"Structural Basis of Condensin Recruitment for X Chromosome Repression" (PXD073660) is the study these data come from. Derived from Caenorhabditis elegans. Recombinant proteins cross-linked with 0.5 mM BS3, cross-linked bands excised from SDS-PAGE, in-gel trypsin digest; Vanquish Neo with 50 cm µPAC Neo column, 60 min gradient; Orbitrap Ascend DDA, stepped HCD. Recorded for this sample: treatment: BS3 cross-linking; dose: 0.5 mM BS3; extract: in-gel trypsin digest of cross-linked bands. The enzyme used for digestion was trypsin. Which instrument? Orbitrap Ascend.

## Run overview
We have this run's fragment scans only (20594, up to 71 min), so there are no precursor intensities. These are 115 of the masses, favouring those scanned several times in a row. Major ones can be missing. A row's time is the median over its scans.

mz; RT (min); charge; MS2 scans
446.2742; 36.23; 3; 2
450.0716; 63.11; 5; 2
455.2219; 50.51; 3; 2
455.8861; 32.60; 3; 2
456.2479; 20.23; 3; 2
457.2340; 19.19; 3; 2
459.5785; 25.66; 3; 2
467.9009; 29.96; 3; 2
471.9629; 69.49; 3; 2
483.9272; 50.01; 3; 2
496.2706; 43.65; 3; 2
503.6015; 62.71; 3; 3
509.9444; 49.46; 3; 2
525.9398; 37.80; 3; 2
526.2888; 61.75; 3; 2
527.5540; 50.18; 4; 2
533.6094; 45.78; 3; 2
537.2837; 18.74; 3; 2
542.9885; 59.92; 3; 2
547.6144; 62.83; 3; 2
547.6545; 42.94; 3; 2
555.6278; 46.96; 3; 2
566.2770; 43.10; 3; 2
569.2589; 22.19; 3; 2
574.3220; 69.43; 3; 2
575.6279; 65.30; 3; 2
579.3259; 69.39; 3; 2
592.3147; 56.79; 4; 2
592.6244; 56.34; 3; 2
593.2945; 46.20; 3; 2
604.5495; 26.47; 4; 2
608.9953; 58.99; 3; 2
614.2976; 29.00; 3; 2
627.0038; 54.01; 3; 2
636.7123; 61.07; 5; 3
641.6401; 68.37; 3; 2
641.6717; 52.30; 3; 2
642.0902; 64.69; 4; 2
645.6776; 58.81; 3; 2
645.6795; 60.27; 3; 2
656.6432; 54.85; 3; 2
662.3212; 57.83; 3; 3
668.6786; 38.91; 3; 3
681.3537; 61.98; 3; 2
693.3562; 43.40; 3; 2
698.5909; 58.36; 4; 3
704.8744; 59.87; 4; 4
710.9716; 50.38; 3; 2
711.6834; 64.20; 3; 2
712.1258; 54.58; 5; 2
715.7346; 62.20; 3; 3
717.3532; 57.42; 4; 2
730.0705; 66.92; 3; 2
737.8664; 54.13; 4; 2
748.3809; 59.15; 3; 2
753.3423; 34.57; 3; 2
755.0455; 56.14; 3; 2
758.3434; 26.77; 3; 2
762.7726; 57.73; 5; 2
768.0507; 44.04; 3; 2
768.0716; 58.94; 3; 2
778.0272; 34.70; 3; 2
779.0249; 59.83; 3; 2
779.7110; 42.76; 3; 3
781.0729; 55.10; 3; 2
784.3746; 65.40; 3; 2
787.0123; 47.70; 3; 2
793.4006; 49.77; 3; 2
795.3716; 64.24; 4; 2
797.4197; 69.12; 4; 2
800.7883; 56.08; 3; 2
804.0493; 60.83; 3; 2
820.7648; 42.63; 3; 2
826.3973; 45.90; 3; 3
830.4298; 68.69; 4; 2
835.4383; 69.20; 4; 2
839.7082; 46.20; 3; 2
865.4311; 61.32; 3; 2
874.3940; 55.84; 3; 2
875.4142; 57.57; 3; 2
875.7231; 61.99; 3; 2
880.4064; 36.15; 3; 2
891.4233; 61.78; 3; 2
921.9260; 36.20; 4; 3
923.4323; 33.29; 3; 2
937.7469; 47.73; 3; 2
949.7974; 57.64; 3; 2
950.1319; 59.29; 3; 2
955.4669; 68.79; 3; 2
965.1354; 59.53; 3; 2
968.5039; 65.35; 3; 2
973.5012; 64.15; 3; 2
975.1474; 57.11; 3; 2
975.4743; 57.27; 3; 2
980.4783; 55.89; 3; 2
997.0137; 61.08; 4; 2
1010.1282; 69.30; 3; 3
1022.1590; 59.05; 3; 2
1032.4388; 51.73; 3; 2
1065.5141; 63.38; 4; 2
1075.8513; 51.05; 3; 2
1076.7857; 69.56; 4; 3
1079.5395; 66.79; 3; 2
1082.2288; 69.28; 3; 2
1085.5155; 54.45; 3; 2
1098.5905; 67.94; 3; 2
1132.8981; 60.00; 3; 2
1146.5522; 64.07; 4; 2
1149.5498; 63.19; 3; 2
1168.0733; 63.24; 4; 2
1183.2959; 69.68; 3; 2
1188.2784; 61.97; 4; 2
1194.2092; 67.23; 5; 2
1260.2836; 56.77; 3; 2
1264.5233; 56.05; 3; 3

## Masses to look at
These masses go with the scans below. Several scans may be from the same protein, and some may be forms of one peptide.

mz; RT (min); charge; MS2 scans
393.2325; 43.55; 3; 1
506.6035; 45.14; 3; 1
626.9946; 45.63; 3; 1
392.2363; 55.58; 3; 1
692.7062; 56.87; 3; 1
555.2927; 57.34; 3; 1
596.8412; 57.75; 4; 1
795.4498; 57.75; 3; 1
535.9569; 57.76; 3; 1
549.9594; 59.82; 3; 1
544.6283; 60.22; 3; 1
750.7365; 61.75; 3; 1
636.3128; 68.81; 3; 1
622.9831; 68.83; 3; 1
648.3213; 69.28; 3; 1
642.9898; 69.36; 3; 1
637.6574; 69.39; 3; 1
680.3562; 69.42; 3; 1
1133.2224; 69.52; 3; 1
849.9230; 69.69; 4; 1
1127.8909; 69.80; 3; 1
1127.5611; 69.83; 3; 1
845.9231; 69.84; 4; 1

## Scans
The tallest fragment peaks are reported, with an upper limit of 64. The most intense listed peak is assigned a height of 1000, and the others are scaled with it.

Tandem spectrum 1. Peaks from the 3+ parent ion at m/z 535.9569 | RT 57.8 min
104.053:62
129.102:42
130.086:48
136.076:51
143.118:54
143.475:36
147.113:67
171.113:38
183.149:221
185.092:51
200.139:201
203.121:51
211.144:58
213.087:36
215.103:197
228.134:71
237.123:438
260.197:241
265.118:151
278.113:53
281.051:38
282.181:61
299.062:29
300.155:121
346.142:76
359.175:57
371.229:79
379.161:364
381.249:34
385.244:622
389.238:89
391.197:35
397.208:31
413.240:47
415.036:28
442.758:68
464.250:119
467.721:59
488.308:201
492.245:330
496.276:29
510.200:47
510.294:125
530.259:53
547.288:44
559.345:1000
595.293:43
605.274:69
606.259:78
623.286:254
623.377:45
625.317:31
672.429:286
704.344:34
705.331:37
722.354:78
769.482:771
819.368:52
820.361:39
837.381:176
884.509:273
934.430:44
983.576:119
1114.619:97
Identified fragments:
m/z 104.053: imm. M
m/z 129.102: y1-H2O
m/z 130.086: y1-NH3
m/z 136.076: imm. Y
m/z 143.118: int. AV-CO
m/z 147.113: y1
m/z 171.113: int. AV
m/z 183.149: int. PI-CO
m/z 185.092: int. DP-CO
m/z 200.139: int. NI-CO
m/z 211.144: int. PI
m/z 213.087: int. DP
m/z 215.103: int. VD
m/z 228.134: int. NI
m/z 237.123: a2
m/z 260.197: y2
m/z 265.118: b2
m/z 278.113: int. YN
m/z 282.181: int. PIA
m/z 300.155: int. AVE
m/z 346.142: int. MVD
m/z 359.175: int. NIM
m/z 371.229: y3-H2O
m/z 379.161: b3
m/z 381.249: int. PIAV
m/z 385.244: y7 2+
m/z 389.238: y3
m/z 391.197: int. YNI
m/z 397.208: int. DPIA
m/z 413.240: int. IAVE
m/z 442.758: y8 2+
m/z 464.250: a4
m/z 488.308: y4
m/z 492.245: b4
m/z 510.294: int. PIAVE
m/z 559.345: y5
m/z 595.293: a5
m/z 605.274: b5-H2O
m/z 606.259: b5-NH3
m/z 623.286: b5
m/z 623.377: int. PIAVEI
m/z 672.429: y6
m/z 704.344: b6-H2O
m/z 705.331: b6-NH3
m/z 722.354: b6
m/z 769.482: y7
m/z 819.368: b7-H2O
m/z 820.361: b7-NH3
m/z 837.381: b7
m/z 884.509: y8
m/z 934.430: b8
m/z 983.576: y9
m/z 1114.619: y10
Peptide call: TYNIMVDPIAVEIK, probability 99%
From: Chromosome condensation protein dpy-27 (dpy-27, P48996)

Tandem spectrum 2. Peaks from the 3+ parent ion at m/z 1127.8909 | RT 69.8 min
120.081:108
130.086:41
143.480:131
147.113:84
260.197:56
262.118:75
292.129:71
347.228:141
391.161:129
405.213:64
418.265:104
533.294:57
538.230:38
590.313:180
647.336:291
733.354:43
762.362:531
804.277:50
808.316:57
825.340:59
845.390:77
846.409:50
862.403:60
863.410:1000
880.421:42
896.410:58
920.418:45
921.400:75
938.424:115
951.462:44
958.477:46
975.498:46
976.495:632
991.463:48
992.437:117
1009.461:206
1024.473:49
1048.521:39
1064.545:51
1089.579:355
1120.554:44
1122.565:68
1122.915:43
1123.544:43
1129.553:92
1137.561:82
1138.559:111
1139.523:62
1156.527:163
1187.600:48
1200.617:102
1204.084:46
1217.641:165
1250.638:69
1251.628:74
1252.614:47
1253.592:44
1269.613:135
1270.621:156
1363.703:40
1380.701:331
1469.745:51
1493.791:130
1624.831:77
Identified fragments:
m/z 120.081: imm. F
m/z 130.086: y1-NH3
m/z 147.113: y1
m/z 260.197: y2
m/z 262.118: b2
m/z 292.129: int. YQ
m/z 347.228: y3
m/z 391.161: b3
m/z 405.213: int. LYQ
m/z 418.265: y4
m/z 533.294: y5
m/z 538.230: b4
m/z 590.313: y6
m/z 647.336: y7
m/z 762.362: y8
m/z 808.316: b7-NH3
m/z 825.340: b7
m/z 863.410: y9
m/z 920.418: b8-H2O
m/z 921.400: b8-NH3
m/z 938.424: b8
m/z 958.477: y10-H2O
m/z 976.495: y10
m/z 992.437: b9-NH3
m/z 1009.461: b9
m/z 1048.521: y20-NH3 2+
m/z 1089.579: y11
m/z 1156.527: b10
m/z 1200.617: y12-NH3
m/z 1217.641: y12
m/z 1269.613: b11
m/z 1270.621: b11 13C
m/z 1380.701: y13
m/z 1493.791: y14
m/z 1624.831: y15
Peptide call: FNEFSEALAFLGTTTQMLYQLITN[Deamidated]GGDASLK, probability 99%
From: Chromosome condensation protein dpy-27 (dpy-27, P48996)

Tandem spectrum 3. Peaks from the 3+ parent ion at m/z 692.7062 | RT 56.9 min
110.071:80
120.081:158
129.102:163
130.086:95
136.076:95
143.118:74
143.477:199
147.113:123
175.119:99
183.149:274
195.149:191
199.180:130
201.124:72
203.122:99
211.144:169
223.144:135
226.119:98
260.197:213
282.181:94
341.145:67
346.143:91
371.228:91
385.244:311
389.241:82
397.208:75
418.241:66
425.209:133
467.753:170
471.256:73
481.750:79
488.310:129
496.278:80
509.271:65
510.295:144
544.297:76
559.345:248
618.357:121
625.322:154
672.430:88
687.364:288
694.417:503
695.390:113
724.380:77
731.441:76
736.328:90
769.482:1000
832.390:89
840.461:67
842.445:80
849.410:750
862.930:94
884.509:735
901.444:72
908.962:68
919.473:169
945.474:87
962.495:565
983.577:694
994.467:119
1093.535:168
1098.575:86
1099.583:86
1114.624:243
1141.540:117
Identified fragments:
m/z 129.102: y1-H2O
m/z 130.086: y1-NH3
m/z 136.076: imm. Y
m/z 147.113: y1
m/z 183.149: int. PI-CO
m/z 201.124: a2
m/z 211.144: int. PI
m/z 260.197: y2
m/z 282.181: int. PIA
m/z 346.143: int. MVD
m/z 371.228: y3-H2O
m/z 385.244: y7 2+
m/z 389.241: y3
m/z 397.208: int. DPIA
m/z 425.209: b7 2+
m/z 471.256: b4
m/z 481.750: b8 2+
m/z 488.310: y4
m/z 510.295: int. PIAVE
m/z 559.345: y5
m/z 672.430: y6
m/z 769.482: y7
m/z 832.390: b7-NH3
m/z 849.410: b7
m/z 884.509: y8
m/z 908.962: b16 2+
m/z 945.474: b8-NH3
m/z 962.495: b8
m/z 983.577: y9
m/z 1093.535: b9
m/z 1114.624: y10
Peptide call: IDGK[Carbamidomethyl]TYNIMVDPIAVEIK, probability 30%; else [Carbamidomethyl]-IDGKTYNIMVDPIAVEIK, probability 25%; else ID[Carbamidomethyl]GKTYNIMVDPIAVEIK, probability 15%
From: Chromosome condensation protein dpy-27 (dpy-27, P48996), if the peptide is right

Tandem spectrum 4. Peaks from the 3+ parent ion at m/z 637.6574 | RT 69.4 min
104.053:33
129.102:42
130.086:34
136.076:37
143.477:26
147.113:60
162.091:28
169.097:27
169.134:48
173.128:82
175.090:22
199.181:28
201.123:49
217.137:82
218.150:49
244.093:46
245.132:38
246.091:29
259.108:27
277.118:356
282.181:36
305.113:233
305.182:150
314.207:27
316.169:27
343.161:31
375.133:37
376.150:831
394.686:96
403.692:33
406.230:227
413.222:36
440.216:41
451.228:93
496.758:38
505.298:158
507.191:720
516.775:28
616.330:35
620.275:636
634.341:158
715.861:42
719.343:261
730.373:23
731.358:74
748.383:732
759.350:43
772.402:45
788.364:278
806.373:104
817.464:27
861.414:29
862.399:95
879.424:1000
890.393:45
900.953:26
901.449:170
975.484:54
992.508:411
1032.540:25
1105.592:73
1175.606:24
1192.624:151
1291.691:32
Identified fragments:
m/z 104.053: imm. M
m/z 129.102: y1-H2O
m/z 130.086: y1-NH3
m/z 136.076: imm. Y
m/z 147.113: y1
m/z 201.123: y2-NH3
m/z 217.137: int. MI-CO
m/z 218.150: y2
m/z 244.093: int. NE
m/z 245.132: int. MI
m/z 246.091: int. MN
m/z 277.118: a2
m/z 305.113: b2
m/z 305.182: y3
m/z 314.207: int. SLL
m/z 316.169: int. AMI
m/z 343.161: int. NEV
m/z 375.133: int. MNE
m/z 376.150: b3
m/z 406.230: y4
m/z 440.216: y8 2+
m/z 496.758: y9 2+
m/z 505.298: y5
m/z 507.191: b4
m/z 616.330: y6-H2O
m/z 620.275: b5
m/z 634.341: y6
m/z 719.343: b6
m/z 730.373: y7-H2O
m/z 731.358: y7-NH3
m/z 748.383: y7
m/z 788.364: b7-H2O
m/z 806.373: b7
m/z 861.414: y8-H2O
m/z 862.399: y8-NH3
m/z 879.424: y8
m/z 901.449: b8-H2O
m/z 975.484: y9-NH3
m/z 992.508: y9
m/z 1032.540: b9
m/z 1105.592: y10
m/z 1175.606: y11-NH3
m/z 1192.624: y11
m/z 1291.691: y12
Peptide call: [Delta:H(2)C(2)]-DYAMIVSLLMNEVTSAK, probability 90%
From: Chromosome condensation protein dpy-27 (dpy-27, P48996)

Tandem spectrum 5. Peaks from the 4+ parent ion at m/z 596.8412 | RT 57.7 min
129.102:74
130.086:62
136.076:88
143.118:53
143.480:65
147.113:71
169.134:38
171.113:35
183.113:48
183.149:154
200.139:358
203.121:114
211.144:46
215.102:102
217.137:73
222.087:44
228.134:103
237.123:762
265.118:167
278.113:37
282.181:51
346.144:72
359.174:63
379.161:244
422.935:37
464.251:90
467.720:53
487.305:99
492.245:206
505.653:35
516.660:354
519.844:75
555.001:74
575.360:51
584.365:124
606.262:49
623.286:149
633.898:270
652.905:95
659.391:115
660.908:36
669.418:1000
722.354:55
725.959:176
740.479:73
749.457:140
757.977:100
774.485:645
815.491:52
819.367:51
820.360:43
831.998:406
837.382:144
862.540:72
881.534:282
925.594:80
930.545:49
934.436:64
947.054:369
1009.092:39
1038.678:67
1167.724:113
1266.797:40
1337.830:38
Compared with scan 1, the neutral mass is about 778.49 Da heavier. Shared peaks include that scan's b2, b3, b4, b5, b6, b7, b8 and y1. Moved by the same mass, divided by the ion's charge: that scan's y2 to 1038.678 (y8 here), y3 to 1167.724 (y9 here), y4 to 1266.797 (y10 here), y5 to 1337.830 (y11 here), y7 2+ to 774.485 (y13 2+ here).
Identified fragments:
m/z 129.102: y1-H2O
m/z 130.086: y1-NH3
m/z 136.076: imm. Y
m/z 143.118: int. AV-CO
m/z 147.113: y1
m/z 171.113: int. AV
m/z 183.149: int. PI-CO
m/z 200.139: int. NI-CO
m/z 211.144: int. PI
m/z 215.102: int. VD
m/z 228.134: int. NI
m/z 237.123: a2
m/z 265.118: b2
m/z 278.113: int. YN
m/z 282.181: int. PIA
m/z 346.144: int. MVD
m/z 359.174: int. NIM
m/z 379.161: b3
m/z 422.935: y10 3+
m/z 464.251: a4
m/z 492.245: b4
m/z 516.660: y13 3+
m/z 519.844: y8 2+
m/z 555.001: y14 3+
m/z 575.360: y9-H2O 2+
m/z 584.365: y9 2+
m/z 606.262: b5-NH3
m/z 623.286: b5
m/z 633.898: y10 2+
m/z 660.908: y11-NH3 2+
m/z 669.418: y11 2+
m/z 722.354: b6
m/z 725.959: y12 2+
m/z 740.479: y6
m/z 774.485: y13 2+
m/z 819.367: b7-H2O
m/z 820.360: b7-NH3
m/z 831.998: y14 2+
m/z 837.382: b7
m/z 881.534: y15 2+
m/z 925.594: y7
m/z 934.436: b8
m/z 947.054: y16 2+
m/z 1038.678: y8
m/z 1167.724: y9
m/z 1266.797: y10
m/z 1337.830: y11
Peptide call: TYNIMVDPIAVEIK[Carbamidomethyl]NRPILK, probability 90%
From: Chromosome condensation protein dpy-27 (dpy-27, P48996)

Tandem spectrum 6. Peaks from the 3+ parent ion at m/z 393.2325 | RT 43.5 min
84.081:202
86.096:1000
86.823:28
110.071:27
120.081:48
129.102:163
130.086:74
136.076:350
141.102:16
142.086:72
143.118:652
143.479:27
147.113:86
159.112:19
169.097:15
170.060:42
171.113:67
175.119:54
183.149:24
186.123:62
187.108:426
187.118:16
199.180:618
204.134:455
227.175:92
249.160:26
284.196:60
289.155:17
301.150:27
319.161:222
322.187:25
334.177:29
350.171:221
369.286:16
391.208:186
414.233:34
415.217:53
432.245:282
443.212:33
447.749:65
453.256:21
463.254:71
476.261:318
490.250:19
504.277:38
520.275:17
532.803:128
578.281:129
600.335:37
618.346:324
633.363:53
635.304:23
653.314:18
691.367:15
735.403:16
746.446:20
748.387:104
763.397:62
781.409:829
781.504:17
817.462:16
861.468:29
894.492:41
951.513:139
Identified fragments:
m/z 84.081: imm. K-NH3
m/z 86.096: imm. L/I
m/z 129.102: y1-H2O
m/z 130.086: y1-NH3
m/z 136.076: imm. Y
m/z 143.118: int. LG-CO
m/z 147.113: y1
m/z 171.113: int. LG
m/z 186.123: y2-H2O
m/z 187.108: y2-NH3
m/z 199.180: a2
m/z 204.134: y2
m/z 227.175: b2
m/z 284.196: b3
m/z 301.150: y3-H2O
m/z 319.161: y3
m/z 334.177: int. GIY
m/z 350.171: int. YK[Carboxymethyl]
m/z 391.208: y6 2+
m/z 414.233: y4-H2O
m/z 415.217: y4-NH3
m/z 432.245: y4
m/z 447.749: y7 2+
m/z 463.254: int. IYK[Carboxymethyl]
m/z 476.261: y8 2+
m/z 520.275: int. GIYK[Carboxymethyl]
m/z 532.803: y9 2+
m/z 578.281: int. YK[Carboxymethyl]ID
m/z 600.335: y5-H2O
m/z 618.346: y5
m/z 746.446: b6
m/z 763.397: y6-H2O
m/z 781.409: y6
m/z 894.492: y7
m/z 951.513: y8
Peptide call: LLGIYK[Carboxymethyl]IDGK, probability 75%
From: Chromosome condensation protein dpy-27 (dpy-27, P48996), if the peptide is right

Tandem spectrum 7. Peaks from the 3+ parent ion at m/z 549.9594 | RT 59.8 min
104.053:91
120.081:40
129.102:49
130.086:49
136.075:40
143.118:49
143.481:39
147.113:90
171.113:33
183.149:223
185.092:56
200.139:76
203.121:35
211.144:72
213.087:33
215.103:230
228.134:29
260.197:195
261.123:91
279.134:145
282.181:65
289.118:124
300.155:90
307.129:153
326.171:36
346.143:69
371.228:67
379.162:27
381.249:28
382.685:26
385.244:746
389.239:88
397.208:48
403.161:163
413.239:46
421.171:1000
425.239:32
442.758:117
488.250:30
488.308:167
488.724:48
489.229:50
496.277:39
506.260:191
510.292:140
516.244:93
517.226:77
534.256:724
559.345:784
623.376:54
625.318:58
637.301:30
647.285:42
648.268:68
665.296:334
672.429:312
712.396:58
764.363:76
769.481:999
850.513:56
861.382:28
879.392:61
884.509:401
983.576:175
Relative to scan 1, this peptide measures about 42.01 Da heavier. The peaks in common include scan 1's y4, y5, y6, y7, y7 2+, y8, y8 2+ and y9. Moved by the same mass: scan 1's b2 to 307.129, b3 to 421.171, b4 to 534.256, b5 to 665.296, b6 to 764.363.
Identified fragments:
m/z 104.053: imm. M
m/z 129.102: y1-H2O
m/z 130.086: y1-NH3
m/z 136.075: imm. Y
m/z 143.118: int. AV-CO
m/z 147.113: y1
m/z 171.113: int. AV
m/z 183.149: int. PI-CO
m/z 185.092: int. DP-CO
m/z 200.139: int. NI-CO
m/z 211.144: int. PI
m/z 213.087: int. DP
m/z 215.103: int. VD
m/z 228.134: int. NI
m/z 260.197: y2
m/z 279.134: a2
m/z 282.181: int. PIA
m/z 289.118: b2-H2O
m/z 300.155: int. AVE
m/z 307.129: b2
m/z 326.171: int. DPI
m/z 346.143: int. MVD
m/z 371.228: y3-H2O
m/z 381.249: int. PIAV
m/z 385.244: y7 2+
m/z 389.239: y3
m/z 397.208: int. DPIA
m/z 403.161: b3-H2O
m/z 413.239: int. IAVE
m/z 421.171: b3
m/z 425.239: int. VDPI
m/z 442.758: y8 2+
m/z 488.308: y4
m/z 506.260: a4
m/z 510.292: int. PIAVE
m/z 516.244: b4-H2O
m/z 517.226: b4-NH3
m/z 534.256: b4
m/z 559.345: y5
m/z 623.376: int. PIAVEI
m/z 637.301: a5
m/z 647.285: b5-H2O
m/z 648.268: b5-NH3
m/z 665.296: b5
m/z 672.429: y6
m/z 764.363: b6
m/z 769.481: y7
m/z 861.382: b7-H2O
m/z 879.392: b7
m/z 884.509: y8
m/z 983.576: y9
Peptide call: [Acetyl]-TYNIMVDPIAVEIK, probability 65%
From: Chromosome condensation protein dpy-27 (dpy-27, P48996), if the peptide is right

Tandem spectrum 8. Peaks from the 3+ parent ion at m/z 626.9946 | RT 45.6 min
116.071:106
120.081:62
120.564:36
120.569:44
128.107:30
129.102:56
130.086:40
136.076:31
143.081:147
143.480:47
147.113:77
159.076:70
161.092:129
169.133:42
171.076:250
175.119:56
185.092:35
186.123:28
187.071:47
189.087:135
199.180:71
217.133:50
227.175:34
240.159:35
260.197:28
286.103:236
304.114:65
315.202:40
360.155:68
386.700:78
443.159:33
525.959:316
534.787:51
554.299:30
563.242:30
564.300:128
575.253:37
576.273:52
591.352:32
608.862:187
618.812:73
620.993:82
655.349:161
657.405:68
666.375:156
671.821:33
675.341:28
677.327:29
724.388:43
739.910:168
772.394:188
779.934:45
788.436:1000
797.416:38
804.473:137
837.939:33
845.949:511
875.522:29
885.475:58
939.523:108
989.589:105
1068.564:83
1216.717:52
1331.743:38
Identified fragments:
m/z 120.081: imm. F
m/z 129.102: y1-H2O
m/z 130.086: y1-NH3
m/z 147.113: y1
m/z 161.092: a2
m/z 171.076: b2-H2O
m/z 189.087: b2
m/z 286.103: b3-H2O
m/z 304.114: b3
m/z 315.202: y3
m/z 360.155: int. DPF
m/z 525.959: y14 3+
m/z 564.300: y15 3+
m/z 608.862: y11 2+
m/z 620.993: precursor-H2O 3+
m/z 657.405: y6
m/z 666.375: y12 2+
m/z 739.910: y13 2+
m/z 788.436: y14 2+
m/z 804.473: y7
m/z 845.949: y15 2+
m/z 989.589: y8
m/z 1216.717: y11
m/z 1331.743: y12
Peptide call: STDPFDGGIK[Carbamidomethyl]FSVRPAK, probability 90%
From: Chromosome condensation protein dpy-27 (dpy-27, P48996)

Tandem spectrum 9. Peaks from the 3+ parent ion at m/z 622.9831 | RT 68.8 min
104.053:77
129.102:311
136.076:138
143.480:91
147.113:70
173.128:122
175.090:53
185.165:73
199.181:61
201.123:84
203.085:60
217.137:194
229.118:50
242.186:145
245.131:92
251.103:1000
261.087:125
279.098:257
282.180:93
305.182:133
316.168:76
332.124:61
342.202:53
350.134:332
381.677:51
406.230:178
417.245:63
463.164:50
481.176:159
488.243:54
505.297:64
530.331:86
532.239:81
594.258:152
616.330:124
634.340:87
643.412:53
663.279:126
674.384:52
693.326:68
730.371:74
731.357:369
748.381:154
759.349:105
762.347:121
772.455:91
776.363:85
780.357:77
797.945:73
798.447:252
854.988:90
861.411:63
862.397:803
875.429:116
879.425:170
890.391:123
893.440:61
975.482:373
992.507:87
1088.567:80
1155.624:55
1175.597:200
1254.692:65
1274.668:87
Relative to scan 4, the neutral mass is about 44.02 Da lighter. The peaks in common include scan 4's y1, y3, y4, y5, y6, y7, y8 and y9. Moved by the same mass: scan 4's b7 to 762.347.
Identified fragments:
m/z 104.053: imm. M
m/z 129.102: y1-H2O
m/z 136.076: imm. Y
m/z 147.113: y1
m/z 175.090: int. AM-CO
m/z 201.123: y2-NH3
m/z 203.085: int. AM
m/z 217.137: int. MI-CO
m/z 229.118: int. EV
m/z 245.131: int. MI
m/z 251.103: a2
m/z 261.087: b2-H2O
m/z 279.098: b2
m/z 282.180: int. IVS[Dehydrated]
m/z 305.182: y3
m/z 316.168: int. AMI
m/z 332.124: b3-H2O
m/z 350.134: b3
m/z 406.230: y4
m/z 463.164: b4-H2O
m/z 481.176: b4
m/z 488.243: y9-NH3 2+
m/z 505.297: y5
m/z 594.258: b5
m/z 616.330: y6-H2O
m/z 634.340: y6
m/z 693.326: b6
m/z 730.371: y7-H2O
m/z 731.357: y7-NH3
m/z 748.381: y7
m/z 762.347: b7
m/z 861.411: y8-H2O
m/z 862.397: y8-NH3
m/z 875.429: b8
m/z 879.425: y8
m/z 975.482: y9-NH3
m/z 992.507: y9
m/z 1088.567: y10-NH3
Peptide call: DYAMIVS[Dehydrated]LLMNEVTSAK, probability 80%
From: Chromosome condensation protein dpy-27 (dpy-27, P48996), if the peptide is right

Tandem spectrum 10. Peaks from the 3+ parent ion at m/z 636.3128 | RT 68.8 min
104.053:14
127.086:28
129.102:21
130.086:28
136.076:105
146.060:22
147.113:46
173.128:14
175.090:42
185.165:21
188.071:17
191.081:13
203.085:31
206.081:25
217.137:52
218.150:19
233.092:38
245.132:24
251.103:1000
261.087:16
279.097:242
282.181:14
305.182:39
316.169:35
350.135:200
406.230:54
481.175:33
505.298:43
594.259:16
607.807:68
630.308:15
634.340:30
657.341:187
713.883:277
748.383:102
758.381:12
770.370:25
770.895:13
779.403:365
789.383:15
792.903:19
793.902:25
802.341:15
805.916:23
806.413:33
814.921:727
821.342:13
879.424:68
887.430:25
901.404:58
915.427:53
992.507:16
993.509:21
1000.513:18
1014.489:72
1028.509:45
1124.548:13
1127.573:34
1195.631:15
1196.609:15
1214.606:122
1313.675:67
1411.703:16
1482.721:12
Identified fragments: none
Peptide call: none found

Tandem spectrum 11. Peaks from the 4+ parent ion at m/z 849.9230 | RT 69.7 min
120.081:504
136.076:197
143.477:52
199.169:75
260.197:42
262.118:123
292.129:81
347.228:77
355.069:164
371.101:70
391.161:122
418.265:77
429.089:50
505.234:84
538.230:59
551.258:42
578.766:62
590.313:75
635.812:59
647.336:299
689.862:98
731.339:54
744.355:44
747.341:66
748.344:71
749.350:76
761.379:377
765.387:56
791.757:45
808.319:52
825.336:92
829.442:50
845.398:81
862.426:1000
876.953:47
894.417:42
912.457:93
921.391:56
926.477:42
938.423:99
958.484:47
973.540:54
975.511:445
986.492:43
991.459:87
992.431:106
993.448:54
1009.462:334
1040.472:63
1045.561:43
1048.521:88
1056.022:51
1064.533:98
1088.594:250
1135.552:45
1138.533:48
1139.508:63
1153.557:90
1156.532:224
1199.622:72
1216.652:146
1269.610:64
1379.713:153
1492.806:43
Compared with scan 2, this peptide measures about 15.01 Da heavier. The peaks in common include scan 2's b9, b10, b11, y2, y3, y4, y6 and y7.
Identified fragments:
m/z 120.081: imm. F
m/z 136.076: imm. Y
m/z 260.197: y2
m/z 262.118: b2
m/z 292.129: int. YQ
m/z 347.228: y3
m/z 391.161: b3
m/z 418.265: y4
m/z 538.230: b4
m/z 590.313: y6
m/z 647.336: y7
m/z 744.355: y8-NH3
m/z 761.379: y8
m/z 808.319: b7-NH3
m/z 825.336: b7
m/z 845.398: y9-NH3
m/z 862.426: y9
m/z 921.391: b8-NH3
m/z 938.423: b8
m/z 958.484: y10-NH3
m/z 975.511: y10
m/z 991.459: b9-H2O
m/z 992.431: b9-NH3
m/z 1009.462: b9
m/z 1056.022: y20-NH3 2+
m/z 1064.533: y20 2+
m/z 1088.594: y11
m/z 1139.508: b10-NH3
m/z 1156.532: b10
m/z 1199.622: y12-NH3
m/z 1216.652: y12
m/z 1269.610: b11
m/z 1379.713: y13
m/z 1492.806: y14
Peptide call: FNEFSEALAFLGTTTQM[Oxidation]LYQLITNGGDASLK, probability 99%
From: Chromosome condensation protein dpy-27 (dpy-27, P48996)

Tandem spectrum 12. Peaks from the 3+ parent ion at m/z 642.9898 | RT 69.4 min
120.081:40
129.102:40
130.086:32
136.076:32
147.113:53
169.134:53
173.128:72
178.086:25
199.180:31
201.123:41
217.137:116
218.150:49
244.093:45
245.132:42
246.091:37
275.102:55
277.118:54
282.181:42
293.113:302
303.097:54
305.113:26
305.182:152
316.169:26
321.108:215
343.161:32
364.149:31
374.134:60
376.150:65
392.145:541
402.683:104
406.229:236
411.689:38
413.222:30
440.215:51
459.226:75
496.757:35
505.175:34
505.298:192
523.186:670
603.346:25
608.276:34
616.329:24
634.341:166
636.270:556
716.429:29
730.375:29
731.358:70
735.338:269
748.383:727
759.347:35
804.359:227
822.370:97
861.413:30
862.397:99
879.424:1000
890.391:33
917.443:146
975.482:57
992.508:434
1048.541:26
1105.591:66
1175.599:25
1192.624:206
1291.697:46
Against scan 4, this peptide measures about 16.00 Da heavier. Shared peaks include scan 4's y7, y8, y8 2+, y9, y9 2+, y10, y11 and y12. Shifted by that mass: scan 4's b2 to 321.108, b3 to 392.145, b4 to 523.186, b5 to 636.270, b6 to 735.338.
Identified fragments:
m/z 129.102: y1-H2O
m/z 130.086: y1-NH3
m/z 136.076: imm. Y
m/z 147.113: y1
m/z 201.123: y2-NH3
m/z 217.137: int. MI-CO
m/z 218.150: y2
m/z 244.093: int. NE
m/z 245.132: int. MI
m/z 246.091: int. MN
m/z 293.113: a2
m/z 303.097: b2-H2O
m/z 305.182: y3
m/z 316.169: int. AMI
m/z 321.108: b2
m/z 343.161: int. NEV
m/z 364.149: a3
m/z 374.134: b3-H2O
m/z 392.145: b3
m/z 406.229: y4
m/z 440.215: y8 2+
m/z 496.757: y9 2+
m/z 505.175: b4-H2O
m/z 505.298: y5
m/z 523.186: b4
m/z 608.276: a5
m/z 616.329: y6-H2O
m/z 634.341: y6
m/z 636.270: b5
m/z 730.375: y7-H2O
m/z 731.358: y7-NH3
m/z 735.338: b6
m/z 748.383: y7
m/z 804.359: b7-H2O
m/z 822.370: b7
m/z 861.413: y8-H2O
m/z 862.397: y8-NH3
m/z 879.424: y8
m/z 917.443: b8-H2O
m/z 975.482: y9-NH3
m/z 992.508: y9
m/z 1048.541: b9
m/z 1105.591: y10
m/z 1175.599: y11-NH3
m/z 1192.624: y11
m/z 1291.697: y12
Peptide call: [Acetyl]-DYAMIVSLLMNEVTSAK, probability 85%
From: Chromosome condensation protein dpy-27 (dpy-27, P48996)

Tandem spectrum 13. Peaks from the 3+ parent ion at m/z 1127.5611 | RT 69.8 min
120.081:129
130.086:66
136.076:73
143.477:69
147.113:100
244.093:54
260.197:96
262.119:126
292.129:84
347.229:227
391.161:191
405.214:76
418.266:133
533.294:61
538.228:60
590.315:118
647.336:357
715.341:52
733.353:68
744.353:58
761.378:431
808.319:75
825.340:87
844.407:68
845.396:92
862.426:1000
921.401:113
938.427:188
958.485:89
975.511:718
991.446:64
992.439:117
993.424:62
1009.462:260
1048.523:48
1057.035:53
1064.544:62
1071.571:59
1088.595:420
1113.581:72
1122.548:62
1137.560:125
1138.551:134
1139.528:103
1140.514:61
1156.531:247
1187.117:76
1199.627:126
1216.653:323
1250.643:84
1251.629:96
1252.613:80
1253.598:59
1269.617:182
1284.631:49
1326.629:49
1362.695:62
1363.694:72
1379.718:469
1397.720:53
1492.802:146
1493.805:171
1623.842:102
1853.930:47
Relative to scan 2, the neutral mass is about 0.99 Da lighter. Shared peaks include scan 2's b11, y1, y2, y3, y4, y5, y6 and y7. Moved by the same mass: that scan's y8 to 761.378, y9 to 862.426, y10 to 975.511, y11 to 1088.595, y12 to 1216.653.
Identified fragments:
m/z 120.081: imm. F
m/z 130.086: y1-NH3
m/z 136.076: imm. Y
m/z 147.113: y1
m/z 244.093: int. NE
m/z 260.197: y2
m/z 262.119: b2
m/z 292.129: int. YQ
m/z 347.229: y3
m/z 391.161: b3
m/z 405.214: int. LYQ
m/z 418.266: y4
m/z 533.294: y5
m/z 538.228: b4
m/z 590.315: y6
m/z 647.336: y7
m/z 744.353: y8-NH3
m/z 761.378: y8
m/z 808.319: b7-NH3
m/z 825.340: b7
m/z 845.396: y9-NH3
m/z 862.426: y9
m/z 921.401: b8-NH3
m/z 938.427: b8
m/z 958.485: y10-NH3
m/z 975.511: y10
m/z 991.446: b9-H2O
m/z 992.439: b9-NH3
m/z 1009.462: b9
m/z 1071.571: y11-NH3
m/z 1088.595: y11
m/z 1156.531: b10
m/z 1199.627: y12-NH3
m/z 1216.653: y12
m/z 1269.617: b11
m/z 1326.629: b12
m/z 1362.695: y13-NH3
m/z 1363.694: y13-NH3 13C
m/z 1379.718: y13
m/z 1492.802: y14
m/z 1493.805: y14 13C
m/z 1623.842: y15
Peptide call: FNEFSEALAFLGTTTQMLYQLITNGGDASLK, probability 99%
From: Chromosome condensation protein dpy-27 (dpy-27, P48996)

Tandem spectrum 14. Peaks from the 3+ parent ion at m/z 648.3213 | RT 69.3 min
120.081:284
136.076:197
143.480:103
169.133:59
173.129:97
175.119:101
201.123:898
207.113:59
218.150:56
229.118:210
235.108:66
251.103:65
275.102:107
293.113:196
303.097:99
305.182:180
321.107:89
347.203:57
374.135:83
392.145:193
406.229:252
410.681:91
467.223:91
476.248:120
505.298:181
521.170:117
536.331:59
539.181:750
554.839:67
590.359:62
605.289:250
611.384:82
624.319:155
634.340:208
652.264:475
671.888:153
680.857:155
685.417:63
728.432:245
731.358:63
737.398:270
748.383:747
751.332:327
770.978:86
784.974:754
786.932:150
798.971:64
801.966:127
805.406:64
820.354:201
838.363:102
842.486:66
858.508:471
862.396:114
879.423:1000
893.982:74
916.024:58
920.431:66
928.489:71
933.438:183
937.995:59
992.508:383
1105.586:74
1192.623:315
Against scan 12, this peptide measures about 15.99 Da heavier. Shared peaks include scan 12's y4, y5, y6, y7, y8, y9, y10 and y11. Shifted by that mass: scan 12's b4 to 539.181, b5 to 652.264, b6 to 751.332, b7 to 838.363.
Identified fragments:
m/z 136.076: imm. Y
m/z 201.123: y2-NH3
m/z 207.113: int. YA-CO
m/z 218.150: y2
m/z 229.118: int. EV
m/z 235.108: int. YA
m/z 293.113: a2
m/z 303.097: b2-H2O
m/z 305.182: y3
m/z 321.107: b2
m/z 374.135: b3-H2O
m/z 392.145: b3
m/z 406.229: y4
m/z 505.298: y5
m/z 521.170: b4-H2O
m/z 539.181: b4
m/z 634.340: y6
m/z 652.264: b5
m/z 731.358: y7-NH3
m/z 748.383: y7
m/z 751.332: b6
m/z 820.354: b7-H2O
m/z 838.363: b7
m/z 862.396: y8-NH3
m/z 879.423: y8
m/z 933.438: b8-H2O
m/z 992.508: y9
m/z 1105.586: y10
m/z 1192.623: y11
Peptide call: [Acetyl]-DYAM[Oxidation]IVSLLMNEVTSAK, probability 65%
From: Chromosome condensation protein dpy-27 (dpy-27, P48996), if the peptide is right

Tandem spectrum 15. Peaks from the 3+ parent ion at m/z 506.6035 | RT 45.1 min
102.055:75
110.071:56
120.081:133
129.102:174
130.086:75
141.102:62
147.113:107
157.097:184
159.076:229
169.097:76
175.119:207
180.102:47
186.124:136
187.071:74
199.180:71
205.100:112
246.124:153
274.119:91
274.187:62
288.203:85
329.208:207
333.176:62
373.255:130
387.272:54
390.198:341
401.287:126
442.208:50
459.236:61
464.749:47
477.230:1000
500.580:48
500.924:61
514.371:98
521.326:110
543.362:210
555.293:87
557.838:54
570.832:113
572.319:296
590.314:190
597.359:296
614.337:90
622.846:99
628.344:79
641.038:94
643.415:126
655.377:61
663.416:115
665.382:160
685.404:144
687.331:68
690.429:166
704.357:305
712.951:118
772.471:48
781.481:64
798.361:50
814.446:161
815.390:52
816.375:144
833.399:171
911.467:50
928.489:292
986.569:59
Identified fragments:
m/z 102.055: imm. E
m/z 129.102: y1-H2O
m/z 130.086: y1-NH3
m/z 147.113: y1
m/z 159.076: int. GE-CO
m/z 187.071: int. GE
m/z 246.124: a2
m/z 274.119: b2
m/z 333.176: y3
m/z 390.198: y4
m/z 442.208: b3-NH3
m/z 459.236: b3
m/z 464.749: b7 2+
m/z 477.230: y5
m/z 500.924: precursor-NH3 3+
m/z 555.293: b4-NH3
m/z 572.319: b4
m/z 590.314: y6
m/z 614.337: y11-NH3 2+
m/z 622.846: y11 2+
m/z 685.404: b5
m/z 687.331: y7-NH3
m/z 704.357: y7
m/z 814.446: b6
m/z 815.390: y8-H2O
m/z 816.375: y8-NH3
m/z 833.399: y8
m/z 911.467: b7-NH3
m/z 928.489: b7
Peptide call: SWK[Carbamidomethyl]LIENLSGGEK, probability 90%
From: Chromosome condensation protein dpy-27 (dpy-27, P48996)

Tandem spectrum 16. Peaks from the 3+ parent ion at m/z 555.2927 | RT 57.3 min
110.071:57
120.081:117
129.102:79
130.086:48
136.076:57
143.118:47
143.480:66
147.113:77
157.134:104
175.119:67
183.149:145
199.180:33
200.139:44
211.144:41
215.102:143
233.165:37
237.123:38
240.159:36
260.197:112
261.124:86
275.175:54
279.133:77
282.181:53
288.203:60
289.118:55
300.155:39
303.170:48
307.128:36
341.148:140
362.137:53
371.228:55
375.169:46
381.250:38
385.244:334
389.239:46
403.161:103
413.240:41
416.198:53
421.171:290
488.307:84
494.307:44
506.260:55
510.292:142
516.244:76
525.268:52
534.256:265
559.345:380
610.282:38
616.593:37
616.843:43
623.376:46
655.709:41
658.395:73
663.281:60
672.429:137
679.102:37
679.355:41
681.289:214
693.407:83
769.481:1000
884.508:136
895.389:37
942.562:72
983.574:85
Compared with scan 1, this peptide measures about 58.01 Da heavier. Recurring here: that scan's y3, y4, y5, y6, y7, y7 2+, y8 and y9. Moved by the same mass: that scan's b5 to 681.289, b7 to 895.389.
Identified fragments:
m/z 129.102: y1-H2O
m/z 130.086: y1-NH3
m/z 136.076: imm. Y
m/z 147.113: y1
m/z 183.149: int. PI-CO
m/z 211.144: int. PI
m/z 215.102: int. VD
m/z 260.197: y2
m/z 279.133: a2
m/z 282.181: int. PIA
m/z 289.118: b2-H2O
m/z 300.155: int. AVE
m/z 307.128: b2
m/z 362.137: int. M[Oxidation]VD
m/z 371.228: y3-H2O
m/z 375.169: int. NIM[Oxidation]
m/z 381.250: int. PIAV
m/z 385.244: y7 2+
m/z 389.239: y3
m/z 403.161: b3-H2O
m/z 413.240: int. IAVE
m/z 421.171: b3
m/z 488.307: y4
m/z 506.260: a4
m/z 510.292: int. PIAVE
m/z 516.244: b4-H2O
m/z 534.256: b4
m/z 559.345: y5
m/z 623.376: int. PIAVEI
m/z 663.281: b5-H2O
m/z 672.429: y6
m/z 681.289: b5
m/z 769.481: y7
m/z 884.508: y8
m/z 895.389: b7
m/z 983.574: y9
Peptide call: [Acetyl]-TYNIM[Oxidation]VDPIAVEIK, probability 85%
From: Chromosome condensation protein dpy-27 (dpy-27, P48996)

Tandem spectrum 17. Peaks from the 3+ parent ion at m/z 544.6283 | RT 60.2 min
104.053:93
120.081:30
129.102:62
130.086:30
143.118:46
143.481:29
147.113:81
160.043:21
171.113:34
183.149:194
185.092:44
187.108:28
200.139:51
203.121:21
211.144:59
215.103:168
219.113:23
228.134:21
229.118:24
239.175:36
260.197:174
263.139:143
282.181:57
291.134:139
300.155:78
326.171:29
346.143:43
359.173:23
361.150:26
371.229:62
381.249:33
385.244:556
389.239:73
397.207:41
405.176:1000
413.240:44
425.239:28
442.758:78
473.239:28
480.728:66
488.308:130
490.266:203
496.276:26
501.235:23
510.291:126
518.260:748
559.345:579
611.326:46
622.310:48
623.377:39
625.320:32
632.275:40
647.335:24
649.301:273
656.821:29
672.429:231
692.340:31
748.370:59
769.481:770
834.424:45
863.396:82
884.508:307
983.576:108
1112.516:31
Against scan 1, this peptide measures about 26.01 Da heavier. Shared peaks include scan 1's y4, y5, y6, y7, y7 2+, y8, y8 2+ and y9. Moved by the same mass: scan 1's b2 to 291.134, b3 to 405.176, b4 to 518.260, b5 to 649.301, b6 to 748.370.
Identified fragments:
m/z 104.053: imm. M
m/z 129.102: y1-H2O
m/z 130.086: y1-NH3
m/z 143.118: int. AV-CO
m/z 147.113: y1
m/z 171.113: int. AV
m/z 183.149: int. PI-CO
m/z 187.108: int. VD-CO
m/z 200.139: int. NI-CO
m/z 211.144: int. PI
m/z 215.103: int. VD
m/z 228.134: int. NI
m/z 229.118: int. VE
m/z 260.197: y2
m/z 263.139: a2
m/z 282.181: int. PIA
m/z 291.134: b2
m/z 300.155: int. AVE
m/z 326.171: int. DPI
m/z 346.143: int. MVD
m/z 359.173: int. NIM
m/z 371.229: y3-H2O
m/z 381.249: int. PIAV
m/z 385.244: y7 2+
m/z 389.239: y3
m/z 397.207: int. DPIA
m/z 405.176: b3
m/z 413.240: int. IAVE
m/z 425.239: int. VDPI
m/z 442.758: y8 2+
m/z 488.308: y4
m/z 490.266: a4
m/z 501.235: b4-NH3
m/z 510.291: int. PIAVE
m/z 518.260: b4
m/z 559.345: y5
m/z 623.377: int. PIAVEI
m/z 632.275: b5-NH3
m/z 649.301: b5
m/z 672.429: y6
m/z 748.370: b6
m/z 769.481: y7
m/z 863.396: b7
m/z 884.508: y8
m/z 983.576: y9
Peptide call: [Delta:H(2)C(2)]-TYNIMVDPIAVEIK, probability 85%
From: Chromosome condensation protein dpy-27 (dpy-27, P48996)

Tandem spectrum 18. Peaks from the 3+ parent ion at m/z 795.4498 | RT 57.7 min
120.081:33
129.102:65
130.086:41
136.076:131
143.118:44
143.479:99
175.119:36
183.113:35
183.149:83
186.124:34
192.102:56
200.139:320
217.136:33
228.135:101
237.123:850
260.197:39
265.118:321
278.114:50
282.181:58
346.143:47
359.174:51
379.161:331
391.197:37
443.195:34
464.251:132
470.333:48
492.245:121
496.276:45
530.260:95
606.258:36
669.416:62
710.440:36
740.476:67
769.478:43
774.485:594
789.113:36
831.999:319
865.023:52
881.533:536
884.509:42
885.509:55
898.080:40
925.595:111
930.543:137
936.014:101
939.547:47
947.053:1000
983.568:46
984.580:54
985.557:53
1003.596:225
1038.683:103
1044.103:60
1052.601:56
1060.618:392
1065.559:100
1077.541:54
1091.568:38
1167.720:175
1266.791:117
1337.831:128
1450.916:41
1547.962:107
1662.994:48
Same neutral mass as scan 5, at another charge and at about the same time. The peaks in common include scan 5's y9, y10, y11, y11 2+, y13 2+, y14 2+, y15 2+ and y16 2+.
Identified fragments:
m/z 129.102: y1-H2O
m/z 130.086: y1-NH3
m/z 136.076: imm. Y
m/z 200.139: int. NI-CO
m/z 228.135: int. NI
m/z 237.123: a2
m/z 260.197: y2
m/z 265.118: b2
m/z 278.114: int. YN
m/z 282.181: int. PIA
m/z 346.143: int. MVD
m/z 359.174: int. NIM
m/z 379.161: b3
m/z 391.197: int. YNI
m/z 443.195: int. MVDP
m/z 464.251: a4
m/z 470.333: y4
m/z 492.245: b4
m/z 606.258: b5-NH3
m/z 669.416: y11 2+
m/z 740.476: y6
m/z 774.485: y13 2+
m/z 831.999: y14 2+
m/z 881.533: y15 2+
m/z 925.595: y7
m/z 947.053: y16 2+
m/z 1003.596: y17 2+
m/z 1038.683: y8
m/z 1060.618: y18 2+
m/z 1167.720: y9
m/z 1266.791: y10
m/z 1337.831: y11
m/z 1450.916: y12
m/z 1547.962: y13
m/z 1662.994: y14
Peptide call: TYNIMVDPIAVEIK[Carbamidomethyl]NRPILK, probability 90%
From: Chromosome condensation protein dpy-27 (dpy-27, P48996)

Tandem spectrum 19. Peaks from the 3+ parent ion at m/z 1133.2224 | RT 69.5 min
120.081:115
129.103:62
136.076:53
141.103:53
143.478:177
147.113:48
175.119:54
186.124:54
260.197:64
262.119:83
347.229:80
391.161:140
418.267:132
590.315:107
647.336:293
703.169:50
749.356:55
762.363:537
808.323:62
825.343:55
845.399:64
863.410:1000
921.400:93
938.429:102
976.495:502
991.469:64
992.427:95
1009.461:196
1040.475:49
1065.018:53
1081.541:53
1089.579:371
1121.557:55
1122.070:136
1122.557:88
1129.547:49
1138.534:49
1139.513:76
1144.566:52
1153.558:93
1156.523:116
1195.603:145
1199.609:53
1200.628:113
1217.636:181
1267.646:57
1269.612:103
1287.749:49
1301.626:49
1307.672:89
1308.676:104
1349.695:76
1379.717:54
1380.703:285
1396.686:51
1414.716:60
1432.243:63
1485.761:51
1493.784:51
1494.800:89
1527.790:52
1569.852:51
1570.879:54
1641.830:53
Against scan 11, the neutral mass is about 0.98 Da heavier. Recurring here: scan 11's b9, b10, b11, y2, y3, y4, y6 and y7. Shifted by that mass: scan 11's y8 to 762.363, y9 to 863.410, y10 to 976.495, y11 to 1089.579, y12 to 1217.636.
Identified fragments:
m/z 120.081: imm. F
m/z 129.103: y1-H2O
m/z 136.076: imm. Y
m/z 147.113: y1
m/z 260.197: y2
m/z 262.119: b2
m/z 347.229: y3
m/z 391.161: b3
m/z 418.267: y4
m/z 590.315: y6
m/z 647.336: y7
m/z 762.363: y8
m/z 825.343: b7
m/z 845.399: y9-H2O
m/z 863.410: y9
m/z 921.400: b8-NH3
m/z 938.429: b8
m/z 976.495: y10
m/z 1009.461: b9
m/z 1065.018: y20 2+
m/z 1089.579: y11
m/z 1139.513: b10-NH3
m/z 1156.523: b10
m/z 1217.636: y12
m/z 1269.612: b11
m/z 1380.703: y13
m/z 1493.784: y14
m/z 1494.800: y14 13C
Peptide call: FNEFSEALAFLGTTTQM[Oxidation]LYQLITN[Deamidated]GGDASLK, probability 99%
From: Chromosome condensation protein dpy-27 (dpy-27, P48996)

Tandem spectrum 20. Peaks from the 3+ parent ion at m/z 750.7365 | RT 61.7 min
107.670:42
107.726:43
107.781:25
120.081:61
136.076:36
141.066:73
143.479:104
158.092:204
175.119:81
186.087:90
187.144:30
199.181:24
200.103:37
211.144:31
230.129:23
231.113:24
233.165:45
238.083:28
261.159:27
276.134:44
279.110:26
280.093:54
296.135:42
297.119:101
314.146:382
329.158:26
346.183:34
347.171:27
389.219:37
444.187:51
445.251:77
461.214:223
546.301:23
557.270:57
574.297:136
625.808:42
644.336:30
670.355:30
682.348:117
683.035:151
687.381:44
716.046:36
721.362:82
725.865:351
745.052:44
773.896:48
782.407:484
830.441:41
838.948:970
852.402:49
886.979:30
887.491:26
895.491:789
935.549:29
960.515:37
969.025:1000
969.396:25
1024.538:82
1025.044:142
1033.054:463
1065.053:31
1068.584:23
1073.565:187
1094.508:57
Identified fragments:
m/z 120.081: imm. F
m/z 158.092: a2
m/z 175.119: y1
m/z 186.087: b2
m/z 200.103: int. AQ
m/z 233.165: int. FI-CO
m/z 261.159: int. FI
m/z 276.134: int. QF
m/z 296.135: b3-H2O
m/z 297.119: b3-NH3
m/z 314.146: b3
m/z 329.158: y3-NH3
m/z 346.183: y3
m/z 347.171: int. AQF
m/z 389.219: int. QFI
m/z 444.187: b4-NH3
m/z 445.251: y4
m/z 461.214: b4
m/z 546.301: a5
m/z 557.270: b5-NH3
m/z 574.297: b5
m/z 625.808: y10 2+
m/z 670.355: b6-NH3
m/z 682.348: y11 2+
m/z 687.381: b6
m/z 721.362: y6
m/z 725.865: y12 2+
m/z 745.052: precursor-NH3 3+
m/z 773.896: y13-NH3 2+
m/z 782.407: y13 2+
m/z 830.441: b14-NH3 2+
m/z 838.948: b14 2+
m/z 852.402: y7
m/z 886.979: y15-NH3 2+
m/z 887.491: b8
m/z 895.491: y15 2+
m/z 960.515: y16-NH3 2+
m/z 969.025: y16 2+
m/z 1024.538: y17-NH3 2+
m/z 1025.044: y17-NH3 2+ 13C
m/z 1033.054: y17 2+
m/z 1094.508: y9
Peptide call: NAQFIIISLRNQMFEVGNR, probability 90%
From: Chromosome condensation protein dpy-27 (dpy-27, P48996)

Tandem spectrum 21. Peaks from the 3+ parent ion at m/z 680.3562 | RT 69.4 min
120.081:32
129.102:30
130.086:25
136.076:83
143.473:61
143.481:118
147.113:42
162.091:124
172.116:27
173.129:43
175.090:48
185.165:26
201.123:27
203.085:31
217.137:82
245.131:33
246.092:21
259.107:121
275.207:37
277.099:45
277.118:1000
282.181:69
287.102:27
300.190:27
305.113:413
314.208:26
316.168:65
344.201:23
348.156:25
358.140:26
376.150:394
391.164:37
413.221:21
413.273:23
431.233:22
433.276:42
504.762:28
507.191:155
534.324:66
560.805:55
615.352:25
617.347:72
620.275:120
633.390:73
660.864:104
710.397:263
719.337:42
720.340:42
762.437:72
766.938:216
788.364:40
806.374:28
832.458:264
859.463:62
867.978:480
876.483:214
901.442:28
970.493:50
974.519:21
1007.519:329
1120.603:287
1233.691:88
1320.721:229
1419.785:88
Compared with scan 4, the neutral mass is about 128.10 Da heavier. Recurring here: scan 4's b2, b3, b4, b5, b6, b7 and y1. Shifted by that mass: that scan's y3 to 433.276 (y4 here), y4 to 534.324 (y5 here), y5 to 633.390 (y6 here), y6 to 762.437 (y7 here), y7 to 876.483 (y8 here).
Identified fragments:
m/z 129.102: y1-H2O
m/z 130.086: y1-NH3
m/z 136.076: imm. Y
m/z 147.113: y1
m/z 173.129: int. SL-CO
m/z 175.090: int. AM-CO
m/z 201.123: int. SL
m/z 203.085: int. AM
m/z 217.137: int. MI-CO
m/z 245.131: int. MI
m/z 246.092: int. MN
m/z 275.207: y2
m/z 277.118: a2
m/z 282.181: int. IVS-H2O
m/z 287.102: b2-H2O
m/z 300.190: int. IVS
m/z 305.113: b2
m/z 314.208: int. SLL
m/z 316.168: int. AMI
m/z 344.201: int. MIV
m/z 348.156: a3
m/z 358.140: b3-H2O
m/z 376.150: b3
m/z 413.273: int. IVSL
m/z 431.233: int. MIVS
m/z 433.276: y4
m/z 507.191: b4
m/z 534.324: y5
m/z 560.805: y10 2+
m/z 617.347: y11 2+
m/z 620.275: b5
m/z 633.390: y6
m/z 660.864: y12 2+
m/z 710.397: y13 2+
m/z 719.337: b6
m/z 762.437: y7
m/z 766.938: y14 2+
m/z 788.364: b7-H2O
m/z 806.374: b7
m/z 832.458: y15 2+
m/z 867.978: y16 2+
m/z 876.483: y8
m/z 901.442: b8-H2O
m/z 1007.519: y9
m/z 1120.603: y10
m/z 1233.691: y11
m/z 1320.721: y12
m/z 1419.785: y13
Peptide call: [Delta:H(2)C(2)]-DYAMIVSLLMNEVTSAKK, probability 85%
From: Chromosome condensation protein dpy-27 (dpy-27, P48996)

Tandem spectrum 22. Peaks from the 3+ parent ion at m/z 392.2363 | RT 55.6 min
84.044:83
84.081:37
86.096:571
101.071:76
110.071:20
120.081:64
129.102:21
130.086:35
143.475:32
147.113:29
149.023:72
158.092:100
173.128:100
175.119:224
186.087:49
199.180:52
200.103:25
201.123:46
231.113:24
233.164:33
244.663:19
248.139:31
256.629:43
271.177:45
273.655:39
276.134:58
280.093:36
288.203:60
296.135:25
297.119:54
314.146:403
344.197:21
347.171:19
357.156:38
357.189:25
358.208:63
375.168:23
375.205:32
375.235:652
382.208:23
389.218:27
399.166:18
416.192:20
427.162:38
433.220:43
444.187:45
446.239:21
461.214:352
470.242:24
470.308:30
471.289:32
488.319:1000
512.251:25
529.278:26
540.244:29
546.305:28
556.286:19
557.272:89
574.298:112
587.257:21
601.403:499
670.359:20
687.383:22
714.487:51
Compared with scan 20, this peptide measures about 1075.50 Da lighter. Recurring here: that scan's b2, b3, b4, b5, b6 and y1. Moved by the same mass, divided by the ion's charge: that scan's y13 2+ to 244.663 (y4 2+ here).
Identified fragments:
m/z 84.044: imm. Q-NH3
m/z 86.096: imm. L/I
m/z 101.071: imm. Q
m/z 120.081: imm. F
m/z 158.092: a2
m/z 173.128: int. IS-CO
m/z 175.119: y1
m/z 186.087: b2
m/z 200.103: int. AQ
m/z 201.123: int. IS
m/z 244.663: y4 2+
m/z 248.139: int. QF-CO
m/z 271.177: y2-NH3
m/z 276.134: int. QF
m/z 288.203: y2
m/z 296.135: b3-H2O
m/z 297.119: b3-NH3
m/z 314.146: b3
m/z 347.171: int. AQF
m/z 358.208: y3-NH3
m/z 375.235: y3
m/z 389.218: int. QFI
m/z 433.220: a4
m/z 444.187: b4-NH3
m/z 461.214: b4
m/z 470.308: y4-H2O
m/z 471.289: y4-NH3
m/z 488.319: y4
m/z 546.305: a5
m/z 556.286: b5-H2O
m/z 557.272: b5-NH3
m/z 574.298: b5
m/z 601.403: y5
m/z 670.359: b6-NH3
m/z 687.383: b6
m/z 714.487: y6
Peptide call: NAQFIIISLR, probability 99%
From: Chromosome condensation protein dpy-27 (dpy-27, P48996) (or a close relative)

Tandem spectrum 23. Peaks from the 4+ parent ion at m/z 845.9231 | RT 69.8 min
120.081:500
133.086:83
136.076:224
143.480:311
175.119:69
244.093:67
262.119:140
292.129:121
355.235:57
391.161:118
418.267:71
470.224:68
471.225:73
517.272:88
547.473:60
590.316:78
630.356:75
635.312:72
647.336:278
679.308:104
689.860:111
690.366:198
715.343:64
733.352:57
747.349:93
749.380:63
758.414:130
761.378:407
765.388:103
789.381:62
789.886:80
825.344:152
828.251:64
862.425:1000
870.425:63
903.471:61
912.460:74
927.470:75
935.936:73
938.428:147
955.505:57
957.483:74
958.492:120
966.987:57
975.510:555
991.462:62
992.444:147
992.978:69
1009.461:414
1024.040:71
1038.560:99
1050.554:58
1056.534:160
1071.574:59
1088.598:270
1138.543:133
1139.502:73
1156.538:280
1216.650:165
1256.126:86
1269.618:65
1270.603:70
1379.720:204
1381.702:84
Same neutral mass as scan 13, in a different charge state and at about the same time. Recurring here: scan 13's y6, y7, y8, y9, y10, y11, y12 and y13.
Identified fragments:
m/z 120.081: imm. F
m/z 136.076: imm. Y
m/z 244.093: int. NE
m/z 262.119: b2
m/z 292.129: int. YQ
m/z 355.235: int. QLI
m/z 391.161: b3
m/z 418.267: y4
m/z 590.316: y6
m/z 647.336: y7
m/z 690.366: y13 2+
m/z 761.378: y8
m/z 825.344: b7
m/z 862.425: y9
m/z 938.428: b8
m/z 958.492: y10-NH3
m/z 975.510: y10
m/z 991.462: b9-H2O
m/z 992.444: b9-NH3
m/z 1009.461: b9
m/z 1056.534: y20 2+
m/z 1071.574: y11-NH3
m/z 1088.598: y11
m/z 1139.502: b10-NH3
m/z 1156.538: b10
m/z 1216.650: y12
m/z 1269.618: b11
m/z 1379.720: y13
Peptide call: FNEFSEALAFLGTTTQMLYQLITNGGDASLK, probability 99%
From: Chromosome condensation protein dpy-27 (dpy-27, P48996)

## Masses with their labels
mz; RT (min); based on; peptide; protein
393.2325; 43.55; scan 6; LLGIYK[Carboxymethyl]IDGK (uncertain); dpy-27, if the peptide is right
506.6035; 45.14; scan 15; SWK[Carbamidomethyl]LIENLSGGEK; dpy-27
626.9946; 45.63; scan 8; STDPFDGGIK[Carbamidomethyl]FSVRPAK; dpy-27
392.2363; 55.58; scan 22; NAQFIIISLR; dpy-27 (or a close relative)
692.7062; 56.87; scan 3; IDGK[Carbamidomethyl]TYNIMVDPIAVEIK (only a guess); dpy-27, if the peptide is right
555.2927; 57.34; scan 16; [Acetyl]-TYNIM[Oxidation]VDPIAVEIK; dpy-27
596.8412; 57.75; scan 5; TYNIMVDPIAVEIK[Carbamidomethyl]NRPILK; dpy-27
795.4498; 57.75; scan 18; TYNIMVDPIAVEIK[Carbamidomethyl]NRPILK; dpy-27
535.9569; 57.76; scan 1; TYNIMVDPIAVEIK; dpy-27
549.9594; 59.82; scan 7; [Acetyl]-TYNIMVDPIAVEIK (uncertain); dpy-27, if the peptide is right
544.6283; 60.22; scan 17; [Delta:H(2)C(2)]-TYNIMVDPIAVEIK; dpy-27
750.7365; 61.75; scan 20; NAQFIIISLRNQMFEVGNR; dpy-27
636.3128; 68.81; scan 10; unlabelled; -
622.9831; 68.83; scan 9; DYAMIVS[Dehydrated]LLMNEVTSAK (uncertain); dpy-27, if the peptide is right
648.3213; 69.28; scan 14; [Acetyl]-DYAM[Oxidation]IVSLLMNEVTSAK (uncertain); dpy-27, if the peptide is right
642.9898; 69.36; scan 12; [Acetyl]-DYAMIVSLLMNEVTSAK; dpy-27
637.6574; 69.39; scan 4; [Delta:H(2)C(2)]-DYAMIVSLLMNEVTSAK; dpy-27
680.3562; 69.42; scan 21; [Delta:H(2)C(2)]-DYAMIVSLLMNEVTSAKK; dpy-27
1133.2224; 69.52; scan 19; FNEFSEALAFLGTTTQM[Oxidation]LYQLITN[Deamidated]GGDASLK; dpy-27
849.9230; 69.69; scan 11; FNEFSEALAFLGTTTQM[Oxidation]LYQLITNGGDASLK; dpy-27
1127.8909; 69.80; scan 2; FNEFSEALAFLGTTTQMLYQLITN[Deamidated]GGDASLK; dpy-27
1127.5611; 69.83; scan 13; FNEFSEALAFLGTTTQMLYQLITNGGDASLK; dpy-27
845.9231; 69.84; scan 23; FNEFSEALAFLGTTTQMLYQLITNGGDASLK; dpy-27

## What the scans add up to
- Scans 1, 2, 4, 5, 8, 11, 12, 13, 15, 16, 17, 18, 19, 20, 21, 22 and 23: 9 peptides of Chromosome condensation protein dpy-27 (dpy-27, P48996). These scans cover residues 1146-1163, 1183-1213, 1220-1236, 1238-1250, 1299-1317 and 1328-1347 of its 1469 residues. 1 of the peptides could also come from a close relative. Scans 3, 6, 7, 9 and 14 may belong here too.